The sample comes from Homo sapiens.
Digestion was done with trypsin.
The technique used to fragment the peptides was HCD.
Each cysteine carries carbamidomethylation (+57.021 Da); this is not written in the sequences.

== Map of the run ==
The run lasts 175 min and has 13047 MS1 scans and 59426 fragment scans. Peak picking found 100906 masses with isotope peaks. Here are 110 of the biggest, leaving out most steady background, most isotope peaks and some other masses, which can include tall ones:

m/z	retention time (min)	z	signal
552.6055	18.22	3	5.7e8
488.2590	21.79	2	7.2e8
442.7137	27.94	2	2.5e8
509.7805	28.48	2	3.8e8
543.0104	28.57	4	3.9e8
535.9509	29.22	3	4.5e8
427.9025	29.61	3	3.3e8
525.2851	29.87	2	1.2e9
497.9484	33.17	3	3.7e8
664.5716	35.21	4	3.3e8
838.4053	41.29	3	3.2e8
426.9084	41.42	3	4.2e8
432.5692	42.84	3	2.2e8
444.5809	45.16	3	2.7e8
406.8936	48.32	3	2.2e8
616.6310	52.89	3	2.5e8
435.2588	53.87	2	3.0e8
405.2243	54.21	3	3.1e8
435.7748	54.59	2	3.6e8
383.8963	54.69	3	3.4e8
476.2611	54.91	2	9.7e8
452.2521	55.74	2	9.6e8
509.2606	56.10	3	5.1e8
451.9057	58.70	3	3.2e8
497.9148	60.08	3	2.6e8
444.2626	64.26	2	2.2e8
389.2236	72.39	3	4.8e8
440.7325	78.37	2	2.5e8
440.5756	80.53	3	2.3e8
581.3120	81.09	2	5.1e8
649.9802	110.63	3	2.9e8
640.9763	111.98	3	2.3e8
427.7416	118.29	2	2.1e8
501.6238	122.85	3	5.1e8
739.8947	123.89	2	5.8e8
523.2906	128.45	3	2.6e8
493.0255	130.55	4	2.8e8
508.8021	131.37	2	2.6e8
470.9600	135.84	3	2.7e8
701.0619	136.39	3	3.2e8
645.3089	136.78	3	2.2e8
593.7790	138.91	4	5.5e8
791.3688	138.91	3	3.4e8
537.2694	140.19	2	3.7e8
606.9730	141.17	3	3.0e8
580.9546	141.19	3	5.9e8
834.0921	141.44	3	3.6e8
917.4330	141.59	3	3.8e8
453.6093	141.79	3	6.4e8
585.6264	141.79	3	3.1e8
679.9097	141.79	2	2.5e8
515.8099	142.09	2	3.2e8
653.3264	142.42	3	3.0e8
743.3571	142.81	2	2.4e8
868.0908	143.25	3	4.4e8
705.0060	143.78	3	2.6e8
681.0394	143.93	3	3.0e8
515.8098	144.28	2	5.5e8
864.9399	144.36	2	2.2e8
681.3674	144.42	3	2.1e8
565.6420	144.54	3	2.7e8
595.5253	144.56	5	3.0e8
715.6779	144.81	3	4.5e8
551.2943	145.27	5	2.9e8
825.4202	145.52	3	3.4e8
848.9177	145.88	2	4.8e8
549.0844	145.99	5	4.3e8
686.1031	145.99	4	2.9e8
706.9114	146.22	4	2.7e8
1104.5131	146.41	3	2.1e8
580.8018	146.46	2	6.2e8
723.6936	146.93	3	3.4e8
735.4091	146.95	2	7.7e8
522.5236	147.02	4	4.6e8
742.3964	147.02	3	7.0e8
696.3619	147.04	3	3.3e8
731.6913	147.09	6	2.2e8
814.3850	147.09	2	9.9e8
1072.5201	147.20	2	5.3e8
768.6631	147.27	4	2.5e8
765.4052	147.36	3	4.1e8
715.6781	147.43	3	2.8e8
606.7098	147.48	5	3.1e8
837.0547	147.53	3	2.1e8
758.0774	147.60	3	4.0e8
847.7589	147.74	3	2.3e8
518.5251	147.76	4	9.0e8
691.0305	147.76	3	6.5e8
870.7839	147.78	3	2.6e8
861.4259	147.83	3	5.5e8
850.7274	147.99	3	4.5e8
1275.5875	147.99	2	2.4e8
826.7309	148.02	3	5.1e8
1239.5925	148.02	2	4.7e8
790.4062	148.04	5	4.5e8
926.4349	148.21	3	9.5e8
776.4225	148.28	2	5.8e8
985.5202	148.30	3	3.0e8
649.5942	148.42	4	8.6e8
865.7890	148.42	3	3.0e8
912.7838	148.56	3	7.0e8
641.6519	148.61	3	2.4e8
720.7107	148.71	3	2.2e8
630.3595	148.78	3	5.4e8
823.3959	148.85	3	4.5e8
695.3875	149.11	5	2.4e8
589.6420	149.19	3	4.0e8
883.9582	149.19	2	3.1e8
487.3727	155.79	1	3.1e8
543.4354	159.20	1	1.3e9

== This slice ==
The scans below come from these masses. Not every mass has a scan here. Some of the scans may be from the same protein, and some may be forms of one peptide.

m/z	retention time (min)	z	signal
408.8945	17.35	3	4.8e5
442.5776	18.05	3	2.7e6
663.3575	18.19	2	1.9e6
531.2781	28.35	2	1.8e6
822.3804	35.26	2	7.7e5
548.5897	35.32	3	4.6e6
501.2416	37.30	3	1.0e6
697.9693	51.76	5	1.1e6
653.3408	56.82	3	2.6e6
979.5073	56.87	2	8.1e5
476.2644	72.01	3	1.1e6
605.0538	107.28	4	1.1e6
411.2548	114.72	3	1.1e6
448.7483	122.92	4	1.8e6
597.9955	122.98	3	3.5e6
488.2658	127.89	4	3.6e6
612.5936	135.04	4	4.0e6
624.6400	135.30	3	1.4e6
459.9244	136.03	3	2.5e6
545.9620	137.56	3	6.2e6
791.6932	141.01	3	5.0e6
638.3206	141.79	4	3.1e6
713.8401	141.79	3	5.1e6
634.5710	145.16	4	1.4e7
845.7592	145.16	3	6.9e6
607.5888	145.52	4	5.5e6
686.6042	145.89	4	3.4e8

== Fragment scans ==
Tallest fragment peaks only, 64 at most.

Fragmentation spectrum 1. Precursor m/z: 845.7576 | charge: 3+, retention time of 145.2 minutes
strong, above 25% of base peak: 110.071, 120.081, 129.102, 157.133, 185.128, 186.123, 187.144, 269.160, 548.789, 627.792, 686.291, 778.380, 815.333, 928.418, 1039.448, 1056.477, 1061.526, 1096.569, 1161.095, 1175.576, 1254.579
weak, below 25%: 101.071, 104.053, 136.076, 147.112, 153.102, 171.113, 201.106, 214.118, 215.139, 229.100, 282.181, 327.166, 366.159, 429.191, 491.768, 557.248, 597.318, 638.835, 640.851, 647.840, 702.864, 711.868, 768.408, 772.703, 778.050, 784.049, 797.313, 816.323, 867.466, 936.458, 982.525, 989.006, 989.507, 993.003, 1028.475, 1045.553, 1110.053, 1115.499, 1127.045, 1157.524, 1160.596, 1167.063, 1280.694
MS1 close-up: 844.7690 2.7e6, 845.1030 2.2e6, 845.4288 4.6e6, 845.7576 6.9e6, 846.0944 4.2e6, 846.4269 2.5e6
Plausible peptides:
1) ALPMHIRLSFNPTQLEEQCHI selected as M+1, high, 99%
Protein: Beta-lactoglobulin (LGB, P02754, Bos taurus), a common contaminant
Peak labels:
* 157.13 = a_2
* 110.07 = immonium H
* 1175.58 = y_19++
* 928.42 = y_7
* 269.16 = y_2
* 815.33 = y_6
* 627.79 = y_10++
* 1039.45 = y_8-NH3
* 1061.53 = y_17++
* 1254.58 = y_10
* 185.13 = b_2
* 1056.48 = y_8
* 120.08 = immonium F
* 686.29 = y_5
* 1280.69 = b_11
* 429.19 = y_3
* 101.07 = immonium Q
* 989.51 = b_17++
* 640.85 = b_11++
* 201.11 = internal PM-CO
* 784.05 = y_19+++
* 1157.52 = y_9
* 104.05 = immonium M
* 993.00 = y_16++
* 366.16 = internal PMH
* 557.25 = y_4
* 1127.05 = y_18++
* 282.18 = b_3
* 936.46 = y_15++
* 229.10 = internal PM
* 1167.06 = y_19-NH3++
* 327.17 = internal PTQ

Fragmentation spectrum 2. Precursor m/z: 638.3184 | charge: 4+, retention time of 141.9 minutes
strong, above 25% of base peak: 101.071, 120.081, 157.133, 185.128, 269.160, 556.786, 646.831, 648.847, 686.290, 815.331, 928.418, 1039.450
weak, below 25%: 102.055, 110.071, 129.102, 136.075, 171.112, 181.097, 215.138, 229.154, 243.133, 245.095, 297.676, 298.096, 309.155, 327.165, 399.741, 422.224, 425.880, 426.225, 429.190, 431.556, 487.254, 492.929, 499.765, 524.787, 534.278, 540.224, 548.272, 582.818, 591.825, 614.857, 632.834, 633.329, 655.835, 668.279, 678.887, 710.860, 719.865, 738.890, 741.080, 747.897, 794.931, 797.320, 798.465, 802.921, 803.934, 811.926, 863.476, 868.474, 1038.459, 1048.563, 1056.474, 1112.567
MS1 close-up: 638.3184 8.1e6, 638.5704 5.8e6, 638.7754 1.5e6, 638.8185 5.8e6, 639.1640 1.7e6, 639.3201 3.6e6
Plausible peptides:
1) ALPM[Oxidation]HIRLSFNPTQLEEQCHI, fairly high, 90%
Protein: Beta-lactoglobulin (LGB, P02754, Bos taurus), a common contaminant
Peak labels:
* 648.85 = b_11++
* 157.13 = a_2
* 928.42 = y_7
* 815.33 = y_6
* 269.16 = y_2
* 686.29 = y_5
* 120.08 = immonium F
* 185.13 = b_2
* 1039.45 = y_8-NH3
* 101.07 = immonium Q
* 110.07 = immonium H
* 738.89 = b_13-H2O++
* 429.19 = y_3
* 797.32 = y_6-H2O
* 1056.47 = y_8
* 102.06 = immonium E
* 668.28 = y_5-H2O
* 811.93 = b_14++
* 245.10 = internal PM[Oxidation]
* 591.83 = b_10++
* 747.90 = b_13++
* 540.22 = y_4-NH3
* 327.17 = internal PTQ
* 868.47 = b_15++
* 298.10 = internal CH
* 582.82 = b_10-H2O++
* 309.16 = internal PTQ-H2O
* 1038.46 = y_8-H2O
* 215.14 = internal LE-CO
* 802.92 = b_14-H2O++
* 243.13 = internal LE

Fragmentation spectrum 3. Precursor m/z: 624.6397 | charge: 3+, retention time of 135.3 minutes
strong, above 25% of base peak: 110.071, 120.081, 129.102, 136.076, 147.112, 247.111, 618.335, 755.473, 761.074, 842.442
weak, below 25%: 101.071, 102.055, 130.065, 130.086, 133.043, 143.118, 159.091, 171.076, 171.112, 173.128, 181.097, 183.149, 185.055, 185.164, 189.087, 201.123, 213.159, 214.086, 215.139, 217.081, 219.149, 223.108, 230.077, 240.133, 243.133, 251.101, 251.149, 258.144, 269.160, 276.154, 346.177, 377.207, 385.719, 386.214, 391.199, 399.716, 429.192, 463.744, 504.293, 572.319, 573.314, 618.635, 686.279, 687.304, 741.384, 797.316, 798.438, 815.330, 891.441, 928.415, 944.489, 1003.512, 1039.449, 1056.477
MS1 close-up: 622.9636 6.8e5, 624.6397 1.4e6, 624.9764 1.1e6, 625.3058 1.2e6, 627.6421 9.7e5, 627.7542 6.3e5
Against scan 2, this peptide measures about 678.35 Da lighter. Shared peaks include that scan's y_2, y_3, y_5, y_6, y_7 and y_8.
Plausible peptides:
1) RLSFNPTQLEEQCHI, high, 99%
Protein: Beta-lactoglobulin (LGB, P02754, Bos taurus), a common contaminant
Peak labels:
* 618.34 = b_5
* 120.08 = immonium F
* 110.07 = immonium H
* 928.42 = y_7
* 1039.45 = y_8-NH3
* 399.72 = b_7-H2O++
* 815.33 = y_6
* 101.07 = immonium Q
* 269.16 = y_2
* 102.06 = immonium E
* 944.49 = b_8
* 429.19 = y_3
* 686.28 = y_5
* 504.29 = b_4
* 1056.48 = y_8
* 797.32 = y_6-H2O
* 798.44 = b_7-H2O
* 463.74 = b_8-H2O++
* 133.04 = immonium C(cam)
* 251.15 = y_2-H2O
* 618.64 = p-H2O+++

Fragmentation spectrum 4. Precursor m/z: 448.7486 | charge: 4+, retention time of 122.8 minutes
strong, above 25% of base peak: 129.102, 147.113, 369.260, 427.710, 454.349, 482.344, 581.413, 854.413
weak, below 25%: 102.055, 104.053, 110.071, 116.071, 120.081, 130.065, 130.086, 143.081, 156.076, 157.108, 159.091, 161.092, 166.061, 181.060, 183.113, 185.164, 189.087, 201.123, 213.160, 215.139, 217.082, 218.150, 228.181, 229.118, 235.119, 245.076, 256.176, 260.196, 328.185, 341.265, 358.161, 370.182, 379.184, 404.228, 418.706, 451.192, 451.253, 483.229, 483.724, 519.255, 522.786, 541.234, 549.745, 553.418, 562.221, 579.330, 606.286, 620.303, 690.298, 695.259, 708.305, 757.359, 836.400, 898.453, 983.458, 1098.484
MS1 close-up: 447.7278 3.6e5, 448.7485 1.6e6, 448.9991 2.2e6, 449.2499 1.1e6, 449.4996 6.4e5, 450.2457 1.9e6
Plausible peptides:
1) RVLLVIDEPHTDWAK, high, 99%
Protein: Synapsin-1 (SYN1, P17600)
Peak labels:
* 482.34 = b_4
* 369.26 = b_3
* 427.71 = y_7++
* 454.35 = a_4
* 581.41 = b_5
* 854.41 = y_7
* 147.11 = y_1
* 129.10 = y_1-H2O
* 549.75 = y_9++
* 229.12 = internal ID
* 185.16 = internal VL-CO
* 130.09 = y_1-NH3
* 341.27 = a_3
* 553.42 = a_5
* 620.30 = y_5
* 606.29 = y_10++
* 483.23 = y_8-H2O++
* 235.12 = internal PH
* 404.23 = y_3
* 256.18 = b_2
* 379.18 = y_6++
* 201.12 = y_2-NH3
* 1098.48 = y_9
* 217.08 = internal TD
* 757.36 = y_6
* 110.07 = immonium H
* 418.71 = y_7-H2O++
* 245.08 = internal DE
* 451.19 = internal PHTD
* 218.15 = y_2
* 120.08 = b_2-NH3++
* 213.16 = internal VL
* 228.18 = a_2
* 708.31 = internal PHTDWA
* 519.26 = y_4
* 159.09 = immonium W
* 358.16 = internal IDE
* 328.19 = internal VID
* 983.46 = y_8
* 102.06 = immonium E
* 541.23 = y_9-NH3++
* 836.40 = y_7-H2O
* 189.09 = internal TD-CO
* 370.18 = y_6-H2O++

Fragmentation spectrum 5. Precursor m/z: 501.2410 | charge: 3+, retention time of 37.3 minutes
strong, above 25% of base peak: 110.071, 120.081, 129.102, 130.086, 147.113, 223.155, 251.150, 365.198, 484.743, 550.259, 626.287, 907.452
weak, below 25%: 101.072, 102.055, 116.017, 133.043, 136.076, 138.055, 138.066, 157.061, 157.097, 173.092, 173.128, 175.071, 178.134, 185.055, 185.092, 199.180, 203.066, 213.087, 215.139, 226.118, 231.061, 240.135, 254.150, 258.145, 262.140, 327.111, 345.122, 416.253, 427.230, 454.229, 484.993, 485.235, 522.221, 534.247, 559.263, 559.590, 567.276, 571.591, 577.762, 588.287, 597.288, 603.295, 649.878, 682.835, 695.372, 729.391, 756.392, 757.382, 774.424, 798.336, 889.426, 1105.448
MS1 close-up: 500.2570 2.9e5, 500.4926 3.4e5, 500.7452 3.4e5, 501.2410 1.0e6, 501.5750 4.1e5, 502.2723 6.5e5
Plausible peptides:
1) HLPSCPDKGFTDK, high, 99%
Protein: Long-chain fatty acid transport protein 4 (SLC27A4, Q6P1M0)
Peak labels:
* 129.10 = y_1-H2O
* 251.15 = b_2
* 223.16 = a_2
* 110.07 = immonium H
* 626.29 = y_11++
* 147.11 = y_1
* 130.09 = y_1-NH3
* 907.45 = y_8
* 120.08 = immonium F
* 567.28 = y_5
* 327.11 = internal PSC-H2O
* 695.37 = y_6
* 185.09 = internal PS
* 534.25 = y_9++
* 133.04 = immonium C(cam)
* 682.84 = y_12++
* 345.12 = internal PSC
* 262.14 = y_2
* 173.09 = y_3-H2O++
* 157.10 = internal PS-CO
* 213.09 = internal PD
* 577.76 = y_10++
* 454.23 = y_8++

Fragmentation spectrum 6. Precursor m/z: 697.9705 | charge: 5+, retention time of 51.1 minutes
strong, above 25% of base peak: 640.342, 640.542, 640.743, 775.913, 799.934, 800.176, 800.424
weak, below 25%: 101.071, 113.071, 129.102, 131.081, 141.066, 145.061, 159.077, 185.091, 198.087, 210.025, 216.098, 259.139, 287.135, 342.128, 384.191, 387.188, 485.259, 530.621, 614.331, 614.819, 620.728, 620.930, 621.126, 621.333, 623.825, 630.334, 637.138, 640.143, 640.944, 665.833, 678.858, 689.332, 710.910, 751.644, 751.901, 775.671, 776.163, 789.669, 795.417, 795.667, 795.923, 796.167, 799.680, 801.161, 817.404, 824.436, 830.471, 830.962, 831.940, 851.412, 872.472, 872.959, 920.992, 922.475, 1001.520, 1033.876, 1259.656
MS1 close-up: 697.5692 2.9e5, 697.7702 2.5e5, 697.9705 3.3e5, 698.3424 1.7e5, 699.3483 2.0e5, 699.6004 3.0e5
Plausible peptides:
1) ASGAPPGGQQRQGPPQKPPGPAGPTRQASQAGPVPR selected as M+3, fairly high, 85%
Protein: Synapsin-1 (SYN1, P17600)
Peak labels:
* 614.33 = y_19+++
* 198.09 = b_3-H2O
* 216.10 = b_3
* 259.14 = a_4
* 920.99 = y_19++
* 287.14 = b_4
* 872.47 = y_18++
* 795.92 = y_16++ M+1
* 1033.88 = y_31+++
* 159.08 = b_2
* 131.08 = a_2
* 851.41 = b_10
* 795.42 = y_16++
* 141.07 = b_2-H2O
* 1001.52 = y_30+++
* 384.19 = b_5
* 101.07 = immonium Q
* 530.62 = y_16+++

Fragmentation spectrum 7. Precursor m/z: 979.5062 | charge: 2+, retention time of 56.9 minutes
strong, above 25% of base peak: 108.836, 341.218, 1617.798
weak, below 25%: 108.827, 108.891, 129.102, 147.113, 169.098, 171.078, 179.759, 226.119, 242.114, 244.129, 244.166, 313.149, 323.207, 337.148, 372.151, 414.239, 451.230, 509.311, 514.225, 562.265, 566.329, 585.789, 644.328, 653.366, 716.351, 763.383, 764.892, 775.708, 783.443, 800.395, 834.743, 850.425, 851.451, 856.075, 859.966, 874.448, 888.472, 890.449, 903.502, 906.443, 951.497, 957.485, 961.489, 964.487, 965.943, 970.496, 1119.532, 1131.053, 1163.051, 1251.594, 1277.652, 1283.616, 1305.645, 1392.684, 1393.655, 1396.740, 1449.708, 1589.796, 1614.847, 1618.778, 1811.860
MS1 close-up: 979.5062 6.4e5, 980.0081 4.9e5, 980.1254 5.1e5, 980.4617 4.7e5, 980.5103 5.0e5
Plausible peptides:
1) [Gln->pyro-Glu]-QAGPPQATRQTSVSGPAPPK, high, 99%
Protein: Synapsin-1 (SYN1, P17600)
Peak labels:
* 341.22 = y_3
* 1617.80 = b_17
* 244.17 = y_2
* 1449.71 = b_15
* 1305.65 = b_13
* 1589.80 = a_17
* 323.21 = y_3-H2O
* 970.50 = p-H2O++
* 1392.68 = b_14
* 906.44 = b_19++
* 653.37 = y_7
* 566.33 = y_6
* 226.12 = internal PQ
* 1119.53 = b_11
* 242.11 = internal SGP
* 716.35 = b_15-H2O++
* 129.10 = y_1-H2O
* 147.11 = y_1
* 509.31 = y_5
* 644.33 = b_13-H2O++
* 313.15 = internal SGPA
* 800.40 = b_17-H2O++
* 1396.74 = y_14
* 562.27 = b_6
* 851.45 = y_17-NH3++
* 764.89 = b_16-H2O++
* 859.97 = y_17++
* 890.45 = b_9
* 888.47 = y_18++
* 337.15 = b_4
* 244.13 = internal VSG
* 169.10 = internal PA
* 1277.65 = a_13

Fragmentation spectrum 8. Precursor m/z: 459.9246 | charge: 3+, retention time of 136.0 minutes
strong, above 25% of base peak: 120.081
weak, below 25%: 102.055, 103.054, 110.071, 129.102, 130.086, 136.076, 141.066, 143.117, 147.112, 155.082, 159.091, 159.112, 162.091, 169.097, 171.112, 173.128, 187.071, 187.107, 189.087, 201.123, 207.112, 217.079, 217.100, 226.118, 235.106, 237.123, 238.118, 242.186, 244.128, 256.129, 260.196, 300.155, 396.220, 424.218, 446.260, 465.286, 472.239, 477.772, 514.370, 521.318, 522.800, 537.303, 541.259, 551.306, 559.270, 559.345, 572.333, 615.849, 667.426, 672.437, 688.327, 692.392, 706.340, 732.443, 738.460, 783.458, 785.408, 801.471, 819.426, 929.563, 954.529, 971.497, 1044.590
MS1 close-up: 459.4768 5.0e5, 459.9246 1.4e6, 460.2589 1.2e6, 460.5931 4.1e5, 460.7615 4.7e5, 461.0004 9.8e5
Plausible peptides:
1) FSVDKEILGEIK, high, 99%
Protein: E3 ubiquitin-protein ligase Itchy homolog (ITCH, Q96J02)
Peak labels:
* 120.08 = immonium F
* 129.10 = y_1-H2O
* 446.26 = y_4
* 147.11 = y_1
* 260.20 = y_2
* 207.11 = a_2
* 615.85 = y_11++
* 559.35 = y_5
* 159.11 = internal SV-CO
* 130.09 = y_1-NH3
* 801.47 = y_7
* 235.11 = b_2
* 1044.59 = y_9
* 244.13 = internal DK
* 522.80 = y_9++
* 465.29 = y_8++
* 572.33 = y_10++
* 706.34 = b_6
* 187.11 = internal SV
* 300.16 = internal LGE
* 929.56 = y_8
* 187.07 = internal GE
* 819.43 = b_7
* 102.06 = immonium E
* 169.10 = internal SV-H2O
* 242.19 = y_2-H2O
* 688.33 = b_6-H2O
* 171.11 = internal LG
* 143.12 = internal LG-CO
* 472.24 = internal VDKE
* 783.46 = y_7-H2O
* 217.10 = b_2-H2O

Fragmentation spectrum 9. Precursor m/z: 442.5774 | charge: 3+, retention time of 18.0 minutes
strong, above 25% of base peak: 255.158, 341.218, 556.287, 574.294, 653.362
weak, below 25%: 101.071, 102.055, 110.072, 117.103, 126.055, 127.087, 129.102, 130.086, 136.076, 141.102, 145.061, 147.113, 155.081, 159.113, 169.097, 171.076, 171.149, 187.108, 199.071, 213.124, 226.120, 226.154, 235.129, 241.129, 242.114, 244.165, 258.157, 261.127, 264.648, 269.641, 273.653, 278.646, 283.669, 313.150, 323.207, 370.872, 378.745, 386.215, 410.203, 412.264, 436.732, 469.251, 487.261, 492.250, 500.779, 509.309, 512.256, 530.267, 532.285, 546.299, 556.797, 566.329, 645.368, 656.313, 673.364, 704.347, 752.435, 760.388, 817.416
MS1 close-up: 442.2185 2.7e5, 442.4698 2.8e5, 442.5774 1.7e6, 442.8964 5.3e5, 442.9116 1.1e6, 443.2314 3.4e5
Relative to scan 7, this peptide measures about 632.29 Da lighter. Shared peaks include that scan's y_1, y_2, y_3, y_5, y_6 and y_7. Shifted by that mass: scan 7's b_9 to 258.16 (b_2 here), b_13 to 673.36 (b_6 here), b_14 to 760.39 (b_7 here), b_15 to 817.42 (b_8 here).
Plausible peptides:
1) TRQTSVSGPAPPK, high, 99%
Protein: Synapsin-1 (SYN1, P17600)
Peak labels:
* 341.22 = y_3
* 653.36 = y_7
* 574.29 = b_5
* 556.29 = b_5-H2O
* 255.16 = y_5++
* 129.10 = y_1-H2O
* 566.33 = y_6
* 673.36 = b_6
* 278.65 = b_5-H2O++
* 645.37 = a_6
* 244.17 = y_2
* 509.31 = y_5
* 147.11 = y_1
* 817.42 = b_8
* 487.26 = b_4
* 169.10 = internal PA
* 546.30 = a_5
* 141.10 = internal PA-CO
* 752.44 = y_8
* 226.15 = y_2-H2O
* 283.67 = y_6++
* 145.06 = internal SG
* 127.09 = internal GP-CO
* 155.08 = internal GP
* 130.09 = y_1-NH3
* 242.11 = internal SGP
* 386.22 = b_3
* 323.21 = y_3-H2O
* 101.07 = immonium Q
* 760.39 = b_7
* 159.11 = internal SV-CO
* 258.16 = b_2
* 313.15 = internal SGPA
* 235.13 = b_4-H2O++
* 241.13 = b_2-NH3
* 469.25 = b_4-H2O
* 187.11 = internal SV
* 226.12 = internal GPA

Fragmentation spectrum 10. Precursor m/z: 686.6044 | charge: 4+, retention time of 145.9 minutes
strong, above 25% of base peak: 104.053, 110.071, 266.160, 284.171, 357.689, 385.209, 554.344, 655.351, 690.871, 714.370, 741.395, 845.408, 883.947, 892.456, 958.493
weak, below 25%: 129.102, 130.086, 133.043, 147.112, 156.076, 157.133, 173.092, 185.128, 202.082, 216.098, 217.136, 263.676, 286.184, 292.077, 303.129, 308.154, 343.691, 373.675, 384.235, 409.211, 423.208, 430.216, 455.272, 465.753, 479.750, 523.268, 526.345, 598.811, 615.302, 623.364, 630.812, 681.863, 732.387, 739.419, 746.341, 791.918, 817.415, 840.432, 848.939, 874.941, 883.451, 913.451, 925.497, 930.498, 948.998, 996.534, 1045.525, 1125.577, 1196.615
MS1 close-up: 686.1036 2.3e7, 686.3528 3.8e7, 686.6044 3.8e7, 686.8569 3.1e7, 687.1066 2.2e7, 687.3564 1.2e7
Plausible peptides:
1) VQRAVCM[Oxidation]LSNTTAVAEAWARLDHK, fairly high, 90%
Protein: Tubulin alpha-1C chain (TUBA1C, Q9BQE3)
Peak labels:
* 284.17 = y_2
* 714.37 = b_6
* 357.69 = b_6++
* 104.05 = immonium M
* 266.16 = y_2-H2O
* 554.34 = b_5
* 110.07 = immonium H
* 1196.62 = y_10
* 598.81 = y_10++
* 133.04 = immonium C(cam)
* 129.10 = y_1-H2O
* 147.11 = y_1
* 996.53 = y_8
* 925.50 = y_7
* 1125.58 = y_9
* 455.27 = b_4
* 739.42 = y_6
* 130.09 = y_1-NH3
* 303.13 = internal SNT
* 384.24 = b_3
* 526.35 = a_5

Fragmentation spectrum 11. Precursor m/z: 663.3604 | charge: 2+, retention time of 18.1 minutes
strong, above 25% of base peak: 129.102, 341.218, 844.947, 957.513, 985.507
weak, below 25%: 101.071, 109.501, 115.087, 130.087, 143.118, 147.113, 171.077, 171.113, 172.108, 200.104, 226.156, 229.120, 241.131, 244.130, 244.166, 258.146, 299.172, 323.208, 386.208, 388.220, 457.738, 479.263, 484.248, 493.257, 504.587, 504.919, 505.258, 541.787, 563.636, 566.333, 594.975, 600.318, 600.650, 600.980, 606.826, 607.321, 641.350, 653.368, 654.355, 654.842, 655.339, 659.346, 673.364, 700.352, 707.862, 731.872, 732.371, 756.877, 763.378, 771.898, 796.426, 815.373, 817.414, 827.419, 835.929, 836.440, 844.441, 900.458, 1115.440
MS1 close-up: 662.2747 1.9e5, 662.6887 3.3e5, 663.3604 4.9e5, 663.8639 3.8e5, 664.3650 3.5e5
The same neutral mass as scan 9, at another charge and at about the same time. Shared peaks include scan 9's b_6, b_8, y_1, y_2, y_3, y_6 and y_7.
Plausible peptides:
1) TRQTSVSGPAPPK, high, 99%
Protein: Synapsin-1 (SYN1, P17600)
Peak labels:
* 341.22 = y_3
* 985.51 = b_10
* 957.51 = a_10
* 129.10 = y_1-H2O
* 101.07 = immonium Q
* 244.17 = y_2
* 817.41 = b_8
* 147.11 = y_1
* 226.16 = y_2-H2O
* 130.09 = y_1-NH3
* 244.13 = internal VSG
* 654.36 = p-H2O++
* 323.21 = y_3-H2O
* 673.36 = b_6
* 493.26 = b_10++
* 653.37 = y_7
* 241.13 = b_2-NH3
* 484.25 = b_10-H2O++
* 655.34 = p-NH3++ M+1
* 541.79 = b_11++
* 566.33 = y_6
* 457.74 = b_9++
* 654.84 = p-NH3++

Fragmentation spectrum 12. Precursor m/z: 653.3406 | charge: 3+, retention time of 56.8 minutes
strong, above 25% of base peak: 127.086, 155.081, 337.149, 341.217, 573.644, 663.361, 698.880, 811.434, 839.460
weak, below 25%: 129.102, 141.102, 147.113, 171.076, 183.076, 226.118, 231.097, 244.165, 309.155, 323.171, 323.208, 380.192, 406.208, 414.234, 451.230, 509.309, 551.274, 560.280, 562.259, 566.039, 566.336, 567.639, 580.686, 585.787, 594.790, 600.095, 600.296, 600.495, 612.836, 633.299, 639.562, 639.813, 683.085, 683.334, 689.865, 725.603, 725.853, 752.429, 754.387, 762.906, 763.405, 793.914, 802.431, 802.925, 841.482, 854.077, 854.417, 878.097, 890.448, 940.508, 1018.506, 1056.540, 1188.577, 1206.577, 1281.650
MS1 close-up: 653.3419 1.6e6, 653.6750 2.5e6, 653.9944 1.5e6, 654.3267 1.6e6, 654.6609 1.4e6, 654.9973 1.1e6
Same neutral mass as scan 7, at another charge and at about the same time. Recurring here: scan 7's b_4, b_6, b_9, y_1, y_2, y_3 and y_5.
Plausible peptides:
1) [Gln->pyro-Glu]-QAGPPQATRQTSVSGPAPPK, high, 99%
Protein: Synapsin-1 (SYN1, P17600)
Peak labels:
* 341.22 = y_3
* 811.43 = y_16++
* 698.88 = y_14++
* 573.64 = y_17+++
* 839.46 = y_9
* 155.08 = a_2
* 337.15 = b_4
* 663.36 = y_13++
* 244.17 = y_2
* 802.93 = y_16-NH3++
* 752.43 = y_8
* 309.16 = a_4
* 763.41 = y_15++ M+1
* 762.91 = y_15++
* 323.17 = internal PPQ
* 562.26 = b_6
* 802.43 = y_16-H2O++
* 380.19 = internal GPPQ
* 890.45 = b_9
* 129.10 = y_1-H2O
* 633.30 = b_7
* 940.51 = y_10
* 1018.51 = b_10
* 147.11 = y_1
* 612.84 = y_12++
* 594.79 = b_12-H2O++
* 1188.58 = b_12-H2O
* 323.21 = y_3-H2O
* 560.28 = b_11++
* 1206.58 = b_12
* 509.31 = y_5
* 551.27 = b_11-H2O++
* 226.12 = internal PQ
* 183.08 = b_2

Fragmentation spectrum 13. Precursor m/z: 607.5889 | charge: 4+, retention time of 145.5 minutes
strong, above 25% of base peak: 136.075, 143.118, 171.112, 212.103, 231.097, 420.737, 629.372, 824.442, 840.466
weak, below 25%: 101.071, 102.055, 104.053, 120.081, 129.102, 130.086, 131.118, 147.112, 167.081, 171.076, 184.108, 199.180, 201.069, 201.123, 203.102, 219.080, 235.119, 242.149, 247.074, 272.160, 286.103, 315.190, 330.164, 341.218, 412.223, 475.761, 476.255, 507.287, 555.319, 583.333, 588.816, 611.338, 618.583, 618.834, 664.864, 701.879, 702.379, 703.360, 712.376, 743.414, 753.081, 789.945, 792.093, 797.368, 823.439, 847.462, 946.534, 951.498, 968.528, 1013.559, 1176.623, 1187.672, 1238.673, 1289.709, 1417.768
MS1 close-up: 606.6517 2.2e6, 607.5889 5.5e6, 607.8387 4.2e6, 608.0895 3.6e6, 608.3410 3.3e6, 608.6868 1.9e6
Plausible peptides:
1) AVTEVLARTIEYLQPNPASRAK, fairly high, 90%
Protein: Endophilin-A2 (SH3GL1, Q99961)
Peak labels:
* 840.47 = y_8
* 143.12 = a_2
* 629.37 = y_6
* 171.11 = b_2
* 136.08 = immonium Y
* 420.74 = y_8++
* 212.10 = internal PN
* 231.10 = internal TE
* 129.10 = y_1-H2O
* 101.07 = immonium Q
* 203.10 = internal TE-CO
* 242.15 = internal LQ
* 147.11 = y_1
* 315.19 = y_6++
* 476.26 = y_9-NH3++
* 823.44 = y_8-NH3
* 743.41 = y_7
* 412.22 = y_8-NH3++
* 753.08 = y_20+++
* 968.53 = y_9
* 130.09 = y_1-NH3
* 102.06 = immonium E
* 330.16 = internal VTE
* 184.11 = internal PN-CO
* 951.50 = y_9-NH3
* 475.76 = y_9-H2O++
* 201.12 = y_2-NH3
* 272.16 = b_3
* 583.33 = b_11-H2O++
* 664.86 = b_12-H2O++

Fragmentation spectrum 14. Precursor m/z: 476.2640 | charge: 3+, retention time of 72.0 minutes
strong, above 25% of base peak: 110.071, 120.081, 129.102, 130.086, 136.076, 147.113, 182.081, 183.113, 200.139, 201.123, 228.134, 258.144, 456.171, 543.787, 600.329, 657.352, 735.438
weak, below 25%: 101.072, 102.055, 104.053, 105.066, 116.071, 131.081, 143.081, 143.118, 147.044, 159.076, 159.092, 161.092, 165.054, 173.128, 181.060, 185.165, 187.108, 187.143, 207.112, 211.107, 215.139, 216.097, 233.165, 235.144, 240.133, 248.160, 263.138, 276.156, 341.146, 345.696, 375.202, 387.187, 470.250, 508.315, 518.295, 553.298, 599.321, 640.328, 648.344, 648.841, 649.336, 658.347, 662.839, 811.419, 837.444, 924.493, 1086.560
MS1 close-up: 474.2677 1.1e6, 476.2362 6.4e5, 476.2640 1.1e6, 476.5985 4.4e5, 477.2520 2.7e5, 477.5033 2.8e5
Plausible peptides:
1) LNLFQRHIEEK, high, 99%
Protein: EPM2A-interacting protein 1 (EPM2AIP1, Q7L775)
Peak labels:
* 129.10 = y_1-H2O
* 120.08 = immonium F
* 657.35 = y_10++
* 147.11 = y_1
* 600.33 = y_9++
* 130.09 = y_1-NH3
* 228.13 = b_2
* 543.79 = y_8++
* 110.07 = immonium H
* 200.14 = a_2
* 258.14 = y_2-H2O
* 276.16 = y_2
* 387.19 = y_3-H2O
* 648.84 = y_10-NH3++
* 102.06 = immonium E
* 211.11 = b_2-NH3
* 101.07 = immonium Q
* 375.20 = internal NLF
* 470.25 = y_7++
* 1086.56 = y_8
* 599.32 = b_5-NH3
* 648.34 = y_10-H2O++

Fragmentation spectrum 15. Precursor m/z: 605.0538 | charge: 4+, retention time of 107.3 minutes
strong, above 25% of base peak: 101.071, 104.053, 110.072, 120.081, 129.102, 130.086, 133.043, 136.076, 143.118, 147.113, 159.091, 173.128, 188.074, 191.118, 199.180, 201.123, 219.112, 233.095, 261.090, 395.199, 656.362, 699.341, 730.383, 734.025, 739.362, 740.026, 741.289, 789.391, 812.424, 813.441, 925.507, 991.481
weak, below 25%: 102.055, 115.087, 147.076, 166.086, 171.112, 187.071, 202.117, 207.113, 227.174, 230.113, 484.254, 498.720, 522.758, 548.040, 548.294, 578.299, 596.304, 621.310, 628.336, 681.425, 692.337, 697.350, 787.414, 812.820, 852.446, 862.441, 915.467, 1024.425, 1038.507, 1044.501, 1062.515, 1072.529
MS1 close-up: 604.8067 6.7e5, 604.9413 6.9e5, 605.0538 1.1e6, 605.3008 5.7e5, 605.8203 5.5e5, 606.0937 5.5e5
Plausible peptides:
1) MEVTGRELSSCQLLISQHEAK selected as M+1, fairly high, 90%
Protein: Kinesin heavy chain isoform 5A (KIF5A, Q12840)
Peak labels:
* 129.10 = y_1-H2O
* 812.42 = y_7
* 699.34 = y_6
* 104.05 = immonium M
* 233.10 = a_2
* 925.51 = y_8
* 261.09 = b_2
* 147.11 = y_1
* 201.12 = y_2-NH3
* 110.07 = immonium H
* 133.04 = immonium C(cam)
* 101.07 = immonium Q
* 130.09 = y_1-NH3
* 102.06 = immonium E
* 484.25 = y_4

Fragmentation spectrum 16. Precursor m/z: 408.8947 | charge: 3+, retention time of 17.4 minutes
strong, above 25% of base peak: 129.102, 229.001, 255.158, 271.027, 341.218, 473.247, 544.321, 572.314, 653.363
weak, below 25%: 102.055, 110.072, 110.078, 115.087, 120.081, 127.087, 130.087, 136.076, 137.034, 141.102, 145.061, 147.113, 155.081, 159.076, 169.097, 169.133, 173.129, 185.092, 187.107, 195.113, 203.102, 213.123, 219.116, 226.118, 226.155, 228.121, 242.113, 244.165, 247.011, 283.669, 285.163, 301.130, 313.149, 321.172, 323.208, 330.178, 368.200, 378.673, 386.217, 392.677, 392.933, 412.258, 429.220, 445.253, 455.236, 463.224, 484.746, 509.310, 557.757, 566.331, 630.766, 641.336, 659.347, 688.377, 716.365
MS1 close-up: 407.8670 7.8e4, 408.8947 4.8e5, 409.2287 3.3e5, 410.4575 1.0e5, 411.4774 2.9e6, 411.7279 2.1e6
Relative to scan 11, the neutral mass is about 101.04 Da lighter. The peaks in common include scan 11's y_1, y_2, y_3, y_6 and y_7. Moved by the same mass: scan 11's b_6 to 572.31 (b_5 here), b_8 to 716.37 (b_7 here).
Plausible peptides:
1) RQTSVSGPAPPK, high, 99%
Protein: Synapsin-1 (SYN1, P17600)
Peak labels:
* 341.22 = y_3
* 473.25 = b_4
* 653.36 = y_7
* 255.16 = y_5++
* 572.31 = b_5
* 129.10 = y_1-H2O
* 544.32 = a_5
* 455.24 = b_4-H2O
* 244.17 = y_2
* 566.33 = y_6
* 147.11 = y_1
* 509.31 = y_5
* 412.26 = y_4
* 228.12 = b_4-H2O++
* 169.10 = internal PA
* 716.37 = b_7
* 386.22 = b_3
* 141.10 = internal PA-CO
* 130.09 = y_1-NH3
* 155.08 = internal GP
* 226.16 = y_2-H2O
* 323.21 = y_3-H2O
* 145.06 = internal SG
* 445.25 = a_4
* 127.09 = internal GP-CO
* 368.20 = b_3-H2O
* 659.35 = b_6
* 283.67 = y_6++
* 226.12 = internal GPA
* 321.17 = b_6-H2O++
* 688.38 = a_7
* 187.11 = internal SV
* 313.15 = internal SGPA
* 195.11 = internal PP
* 242.11 = internal SGP
* 641.34 = b_6-H2O
* 330.18 = b_6++

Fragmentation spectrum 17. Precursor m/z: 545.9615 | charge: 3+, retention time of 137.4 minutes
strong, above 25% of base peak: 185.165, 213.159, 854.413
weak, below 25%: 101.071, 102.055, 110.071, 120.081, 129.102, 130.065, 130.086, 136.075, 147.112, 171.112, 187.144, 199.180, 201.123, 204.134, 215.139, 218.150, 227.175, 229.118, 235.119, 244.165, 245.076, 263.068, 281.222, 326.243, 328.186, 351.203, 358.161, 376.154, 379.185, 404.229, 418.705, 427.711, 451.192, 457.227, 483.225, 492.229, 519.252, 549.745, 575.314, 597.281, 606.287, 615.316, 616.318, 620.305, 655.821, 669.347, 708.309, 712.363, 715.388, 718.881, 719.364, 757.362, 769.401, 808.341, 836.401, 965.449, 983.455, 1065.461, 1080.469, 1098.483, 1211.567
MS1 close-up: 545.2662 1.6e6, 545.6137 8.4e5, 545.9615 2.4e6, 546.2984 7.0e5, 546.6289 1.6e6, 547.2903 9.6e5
Against scan 4, this peptide measures about 156.10 Da lighter. The peaks in common include that scan's y_6, y_6++, y_7, y_7++, y_8, y_9, y_9++ and y_10++. Shifted by that mass: that scan's b_3 to 213.16 (b_2 here), b_4 to 326.24 (b_3 here).
Plausible peptides:
1) VLLVIDEPHTDWAK, high, 99%
Protein: Synapsin-1 (SYN1, P17600)
Peak labels:
* 185.17 = a_2
* 213.16 = b_2
* 854.41 = y_7
* 1098.48 = y_9
* 606.29 = y_10++
* 1211.57 = y_10
* 427.71 = y_7++
* 129.10 = y_1-H2O
* 147.11 = y_1
* 326.24 = b_3
* 227.18 = internal LL
* 549.75 = y_9++
* 130.09 = y_1-NH3
* 483.23 = y_8-H2O++
* 655.82 = y_11++
* 229.12 = internal ID
* 199.18 = internal LL-CO
* 620.31 = y_5
* 404.23 = y_3
* 110.07 = immonium H
* 983.46 = y_8
* 328.19 = internal VID
* 358.16 = internal IDE
* 245.08 = internal DE
* 201.12 = y_2-NH3
* 757.36 = y_6
* 451.19 = internal PHTD
* 218.15 = y_2
* 379.19 = y_6++
* 102.06 = immonium E
* 235.12 = internal PH
* 597.28 = y_10-H2O++
* 712.36 = y_12++
* 836.40 = y_7-H2O
* 708.31 = internal PHTDWA
* 965.45 = y_8-H2O
* 519.25 = y_4
* 457.23 = internal VIDE
* 418.71 = y_7-H2O++
* 492.23 = y_8++
* 1080.47 = y_9-H2O

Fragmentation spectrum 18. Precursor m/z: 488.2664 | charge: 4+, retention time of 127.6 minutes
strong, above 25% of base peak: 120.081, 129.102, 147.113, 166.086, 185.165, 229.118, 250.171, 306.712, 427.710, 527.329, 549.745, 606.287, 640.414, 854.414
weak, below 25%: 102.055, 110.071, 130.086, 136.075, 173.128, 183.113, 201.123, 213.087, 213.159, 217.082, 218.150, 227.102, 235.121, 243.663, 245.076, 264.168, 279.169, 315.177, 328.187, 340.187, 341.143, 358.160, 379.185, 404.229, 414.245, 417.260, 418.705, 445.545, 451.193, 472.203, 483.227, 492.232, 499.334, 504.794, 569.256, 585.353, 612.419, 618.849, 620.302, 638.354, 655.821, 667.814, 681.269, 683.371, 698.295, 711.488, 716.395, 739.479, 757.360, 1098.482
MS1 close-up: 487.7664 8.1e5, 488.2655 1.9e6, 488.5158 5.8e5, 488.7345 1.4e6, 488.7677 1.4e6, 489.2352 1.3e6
Against scan 4, the neutral mass is about 158.07 Da heavier. Shared peaks include scan 4's y_5, y_6, y_6++, y_7, y_7++, y_9, y_9++ and y_10++. Moved by the same mass: that scan's b_2 to 414.25 (b_4 here), b_3 to 527.33 (b_5 here), b_4 to 640.41 (b_6 here), b_5 to 739.48 (b_7 here).
Plausible peptides:
1) ASRVLLVIDEPHTDWAK, high, 99%
Protein: Synapsin-1 (SYN1, P17600)
Peak labels:
* 640.41 = b_6
* 527.33 = b_5
* 427.71 = y_7++
* 185.17 = internal VL-CO
* 854.41 = y_7
* 229.12 = internal ID
* 147.11 = y_1
* 606.29 = y_10++
* 129.10 = y_1-H2O
* 549.75 = y_9++
* 612.42 = a_6
* 245.08 = internal DE
* 102.06 = immonium E
* 201.12 = y_2-NH3
* 130.09 = y_1-NH3
* 739.48 = b_7
* 483.23 = y_8-H2O++
* 1098.48 = y_9
* 620.30 = y_5
* 213.16 = internal VL
* 499.33 = a_5
* 227.10 = internal EP
* 315.18 = b_3
* 414.25 = b_4
* 218.15 = y_2
* 404.23 = y_3
* 110.07 = immonium H
* 217.08 = internal TD
* 358.16 = internal IDE
* 235.12 = internal PH
* 757.36 = y_6
* 418.71 = y_7-H2O++
* 379.19 = y_6++
* 328.19 = internal VID
* 451.19 = internal PHTD
* 264.17 = b_5++
* 716.40 = b_13++
* 655.82 = y_11++
* 711.49 = a_7
* 492.23 = y_8++

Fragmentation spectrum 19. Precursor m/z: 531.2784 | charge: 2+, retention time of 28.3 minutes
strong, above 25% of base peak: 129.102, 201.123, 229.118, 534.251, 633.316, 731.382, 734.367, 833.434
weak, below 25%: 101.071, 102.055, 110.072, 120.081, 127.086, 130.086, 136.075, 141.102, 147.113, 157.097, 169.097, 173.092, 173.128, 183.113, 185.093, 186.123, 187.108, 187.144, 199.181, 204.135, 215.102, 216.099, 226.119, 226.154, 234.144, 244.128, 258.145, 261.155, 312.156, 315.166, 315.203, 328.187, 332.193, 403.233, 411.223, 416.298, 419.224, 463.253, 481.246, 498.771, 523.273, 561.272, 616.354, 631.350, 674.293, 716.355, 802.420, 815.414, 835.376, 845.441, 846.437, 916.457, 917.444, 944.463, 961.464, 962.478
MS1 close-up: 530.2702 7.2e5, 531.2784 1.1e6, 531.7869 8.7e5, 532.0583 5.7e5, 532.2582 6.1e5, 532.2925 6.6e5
Plausible peptides:
1) VEVTVDGQSK, high, 99%
Protein: E3 ubiquitin-protein ligase Itchy homolog (ITCH, Q96J02)
Peak labels:
* 229.12 = b_2
* 201.12 = a_2
* 833.43 = y_8
* 734.37 = y_7
* 129.10 = y_1-H2O
* 534.25 = y_5
* 633.32 = y_6
* 419.22 = y_4
* 147.11 = y_1
* 130.09 = y_1-NH3
* 962.48 = y_9
* 102.06 = immonium E
* 328.19 = b_3
* 215.10 = internal VD
* 101.07 = immonium Q
* 411.22 = b_4-H2O
* 234.14 = y_2
* 187.11 = internal VD-CO
* 716.36 = y_7-H2O
* 944.46 = y_9-H2O
* 216.10 = internal QS

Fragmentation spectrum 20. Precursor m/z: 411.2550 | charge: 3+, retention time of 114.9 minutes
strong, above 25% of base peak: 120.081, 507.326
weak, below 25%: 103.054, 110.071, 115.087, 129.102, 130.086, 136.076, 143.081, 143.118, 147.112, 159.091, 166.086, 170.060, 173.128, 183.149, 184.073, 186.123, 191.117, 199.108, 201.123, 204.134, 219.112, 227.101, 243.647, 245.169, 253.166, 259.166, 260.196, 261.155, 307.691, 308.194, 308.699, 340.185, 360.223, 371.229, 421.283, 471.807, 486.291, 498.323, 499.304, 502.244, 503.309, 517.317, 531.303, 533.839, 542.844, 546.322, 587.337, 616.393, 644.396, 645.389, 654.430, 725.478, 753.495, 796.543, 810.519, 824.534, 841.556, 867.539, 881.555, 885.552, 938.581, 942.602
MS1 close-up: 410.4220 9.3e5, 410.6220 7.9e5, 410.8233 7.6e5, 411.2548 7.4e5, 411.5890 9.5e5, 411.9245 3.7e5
Plausible peptides:
1) FAATVRLLVGGK, high, 99%
Protein: Signal transducer and activator of transcription 5A (STAT5A, P42229) (or a close relative)
Peak labels:
* 120.08 = immonium F
* 507.33 = y_10++
* 542.84 = y_11++
* 191.12 = a_2
* 129.10 = y_1-H2O
* 261.16 = y_3
* 147.11 = y_1
* 219.11 = b_2
* 130.09 = y_1-NH3
* 204.13 = y_2
* 471.81 = y_9++
* 360.22 = y_4
* 824.53 = y_8-NH3
* 186.12 = y_2-H2O
* 115.09 = internal AA-CO
* 421.28 = y_8++
* 201.12 = internal TV
* 841.56 = y_8
* 942.60 = y_9
* 498.32 = y_10-H2O++
* 533.84 = y_11-H2O++
* 173.13 = internal TV-CO
* 143.08 = internal AA

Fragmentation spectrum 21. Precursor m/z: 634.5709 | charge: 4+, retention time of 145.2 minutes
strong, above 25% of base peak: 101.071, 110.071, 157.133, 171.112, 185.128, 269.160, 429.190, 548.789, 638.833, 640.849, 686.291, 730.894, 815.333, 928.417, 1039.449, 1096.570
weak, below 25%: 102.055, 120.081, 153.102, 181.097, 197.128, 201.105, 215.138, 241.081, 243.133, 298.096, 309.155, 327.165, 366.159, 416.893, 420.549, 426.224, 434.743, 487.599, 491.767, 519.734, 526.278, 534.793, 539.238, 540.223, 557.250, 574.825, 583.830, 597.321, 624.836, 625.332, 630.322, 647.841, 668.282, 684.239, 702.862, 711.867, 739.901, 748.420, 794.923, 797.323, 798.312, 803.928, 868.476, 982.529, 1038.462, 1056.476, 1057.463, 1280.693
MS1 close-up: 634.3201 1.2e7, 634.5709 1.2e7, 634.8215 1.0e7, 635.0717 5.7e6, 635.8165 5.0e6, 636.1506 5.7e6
Plausible peptides:
1) ALPMHIRLSFNPTQLEEQCHI selected as M+1, high, 99%
Protein: Beta-lactoglobulin (LGB, P02754, Bos taurus), a common contaminant
Peak labels:
* 157.13 = a_2
* 640.85 = b_11++
* 815.33 = y_6
* 928.42 = y_7
* 269.16 = y_2
* 686.29 = y_5
* 185.13 = b_2
* 730.89 = b_13-H2O++
* 429.19 = y_3
* 110.07 = immonium H
* 1039.45 = y_8-NH3
* 101.07 = immonium Q
* 797.32 = y_6-H2O
* 668.28 = y_5-H2O
* 102.06 = immonium E
* 803.93 = b_14++
* 739.90 = b_13++
* 1056.48 = y_8
* 120.08 = immonium F
* 557.25 = y_4
* 794.92 = b_14-H2O++
* 327.17 = internal PTQ
* 540.22 = y_4-NH3
* 1280.69 = b_11
* 298.10 = internal CH
* 243.13 = internal LE
* 583.83 = b_10++
* 1038.46 = y_8-H2O
* 215.14 = internal LE-CO
* 539.24 = y_4-H2O
* 798.31 = y_6-NH3
* 309.16 = internal PTQ-H2O
* 366.16 = internal PMH
* 519.73 = y_8-H2O++
* 574.83 = b_10-H2O++

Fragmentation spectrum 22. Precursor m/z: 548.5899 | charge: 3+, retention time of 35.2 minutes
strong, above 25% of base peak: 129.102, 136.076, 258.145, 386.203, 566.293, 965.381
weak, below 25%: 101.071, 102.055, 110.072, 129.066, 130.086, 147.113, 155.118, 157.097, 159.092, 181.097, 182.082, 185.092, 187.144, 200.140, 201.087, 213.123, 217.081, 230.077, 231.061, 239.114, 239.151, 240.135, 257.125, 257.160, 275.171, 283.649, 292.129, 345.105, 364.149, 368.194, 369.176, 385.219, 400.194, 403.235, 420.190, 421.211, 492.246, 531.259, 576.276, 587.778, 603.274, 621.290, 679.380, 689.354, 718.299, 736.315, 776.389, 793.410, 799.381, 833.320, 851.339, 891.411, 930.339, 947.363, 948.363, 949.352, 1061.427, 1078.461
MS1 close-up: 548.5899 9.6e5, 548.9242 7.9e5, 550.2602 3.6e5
Plausible peptides:
1) KEYAEDDNIYQQK, high, 99%
Protein: Ubiquitin thioesterase OTUB1 (OTUB1, Q96FW1)
Peak labels:
* 566.29 = y_4
* 136.08 = immonium Y
* 129.10 = y_1-H2O
* 258.15 = b_2
* 965.38 = b_8
* 386.20 = y_3-NH3
* 275.17 = y_2
* 851.34 = b_7
* 492.25 = b_4
* 385.22 = y_3-H2O
* 147.11 = y_1
* 292.13 = internal YQ
* 240.14 = b_2-H2O
* 621.29 = b_5
* 421.21 = b_3
* 257.16 = y_2-H2O
* 102.06 = immonium E
* 948.36 = b_8-NH3
* 736.32 = b_6
* 130.09 = y_1-NH3
* 403.24 = y_3
* 679.38 = y_5
* 101.07 = immonium Q
* 231.06 = internal DD
* 833.32 = b_7-H2O
* 283.65 = y_4++
* 420.19 = internal YQQ
* 947.36 = b_8-H2O
* 793.41 = y_6
* 201.09 = internal AE
* 718.30 = b_6-H2O
* 257.13 = internal QQ
* 230.08 = internal DN
* 1078.46 = b_9
* 345.11 = internal DDN
* 891.41 = y_7-NH3
* 603.27 = b_5-H2O
* 364.15 = internal EYA
* 776.39 = y_6-NH3
* 1061.43 = b_9-NH3

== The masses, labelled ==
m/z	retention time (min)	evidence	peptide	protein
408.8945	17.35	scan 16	RQTSVSGPAPPK	SYN1
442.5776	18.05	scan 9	TRQTSVSGPAPPK	SYN1
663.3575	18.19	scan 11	TRQTSVSGPAPPK	SYN1
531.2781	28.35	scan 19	VEVTVDGQSK	ITCH
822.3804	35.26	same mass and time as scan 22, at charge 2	KEYAEDDNIYQQK	OTUB1
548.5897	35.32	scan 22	KEYAEDDNIYQQK	OTUB1
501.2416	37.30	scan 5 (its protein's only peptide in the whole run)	HLPSCPDKGFTDK	SLC27A4 (rests on one peptide)
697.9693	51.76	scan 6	ASGAPPGGQQRQGPPQKPPGPAGPTRQASQAGPVPR selected as M+3	SYN1
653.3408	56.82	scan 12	[Gln->pyro-Glu]-QAGPPQATRQTSVSGPAPPK	SYN1
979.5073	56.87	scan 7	[Gln->pyro-Glu]-QAGPPQATRQTSVSGPAPPK	SYN1
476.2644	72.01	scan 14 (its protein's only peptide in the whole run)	LNLFQRHIEEK	EPM2AIP1 (rests on one peptide)
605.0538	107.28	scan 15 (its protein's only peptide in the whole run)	MEVTGRELSSCQLLISQHEAK selected as M+1	KIF5A (rests on one peptide)
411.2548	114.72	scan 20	FAATVRLLVGGK	STAT5A (or a close relative)
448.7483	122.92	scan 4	RVLLVIDEPHTDWAK	SYN1
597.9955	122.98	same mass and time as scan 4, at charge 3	RVLLVIDEPHTDWAK	SYN1
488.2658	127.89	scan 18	ASRVLLVIDEPHTDWAK	SYN1
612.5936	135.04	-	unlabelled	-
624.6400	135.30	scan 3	RLSFNPTQLEEQCHI	LGB of Bos taurus, a contaminant
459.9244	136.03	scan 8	FSVDKEILGEIK	ITCH
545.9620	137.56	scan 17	VLLVIDEPHTDWAK	SYN1
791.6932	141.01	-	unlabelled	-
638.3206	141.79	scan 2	ALPM[Oxidation]HIRLSFNPTQLEEQCHI	LGB of Bos taurus, a contaminant
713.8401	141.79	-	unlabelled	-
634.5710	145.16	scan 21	ALPMHIRLSFNPTQLEEQCHI selected as M+1	LGB of Bos taurus, a contaminant
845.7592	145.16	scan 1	ALPMHIRLSFNPTQLEEQCHI selected as M+1	LGB of Bos taurus, a contaminant
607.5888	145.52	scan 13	AVTEVLARTIEYLQPNPASRAK	SH3GL1
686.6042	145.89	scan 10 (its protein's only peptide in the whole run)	VQRAVCM[Oxidation]LSNTTAVAEAWARLDHK	TUBA1C (rests on one peptide)

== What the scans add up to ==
- Scans 1, 2, 3 and 21: 2 peptides of Beta-lactoglobulin (LGB, P02754, Bos taurus), a common contaminant. These scans cover residues 158-178 of its 178 residues.
- Scans 4, 6, 7, 9, 11, 12, 16, 17 and 18: 7 peptides of Synapsin-1 (SYN1, P17600). These scans cover residues 112-128 and 557-612 of its 705 residues.
- Scans 8 and 19: 2 peptides of E3 ubiquitin-protein ligase Itchy homolog (ITCH, Q96J02). These scans cover residues 43-52 and 705-716 of its 903 residues.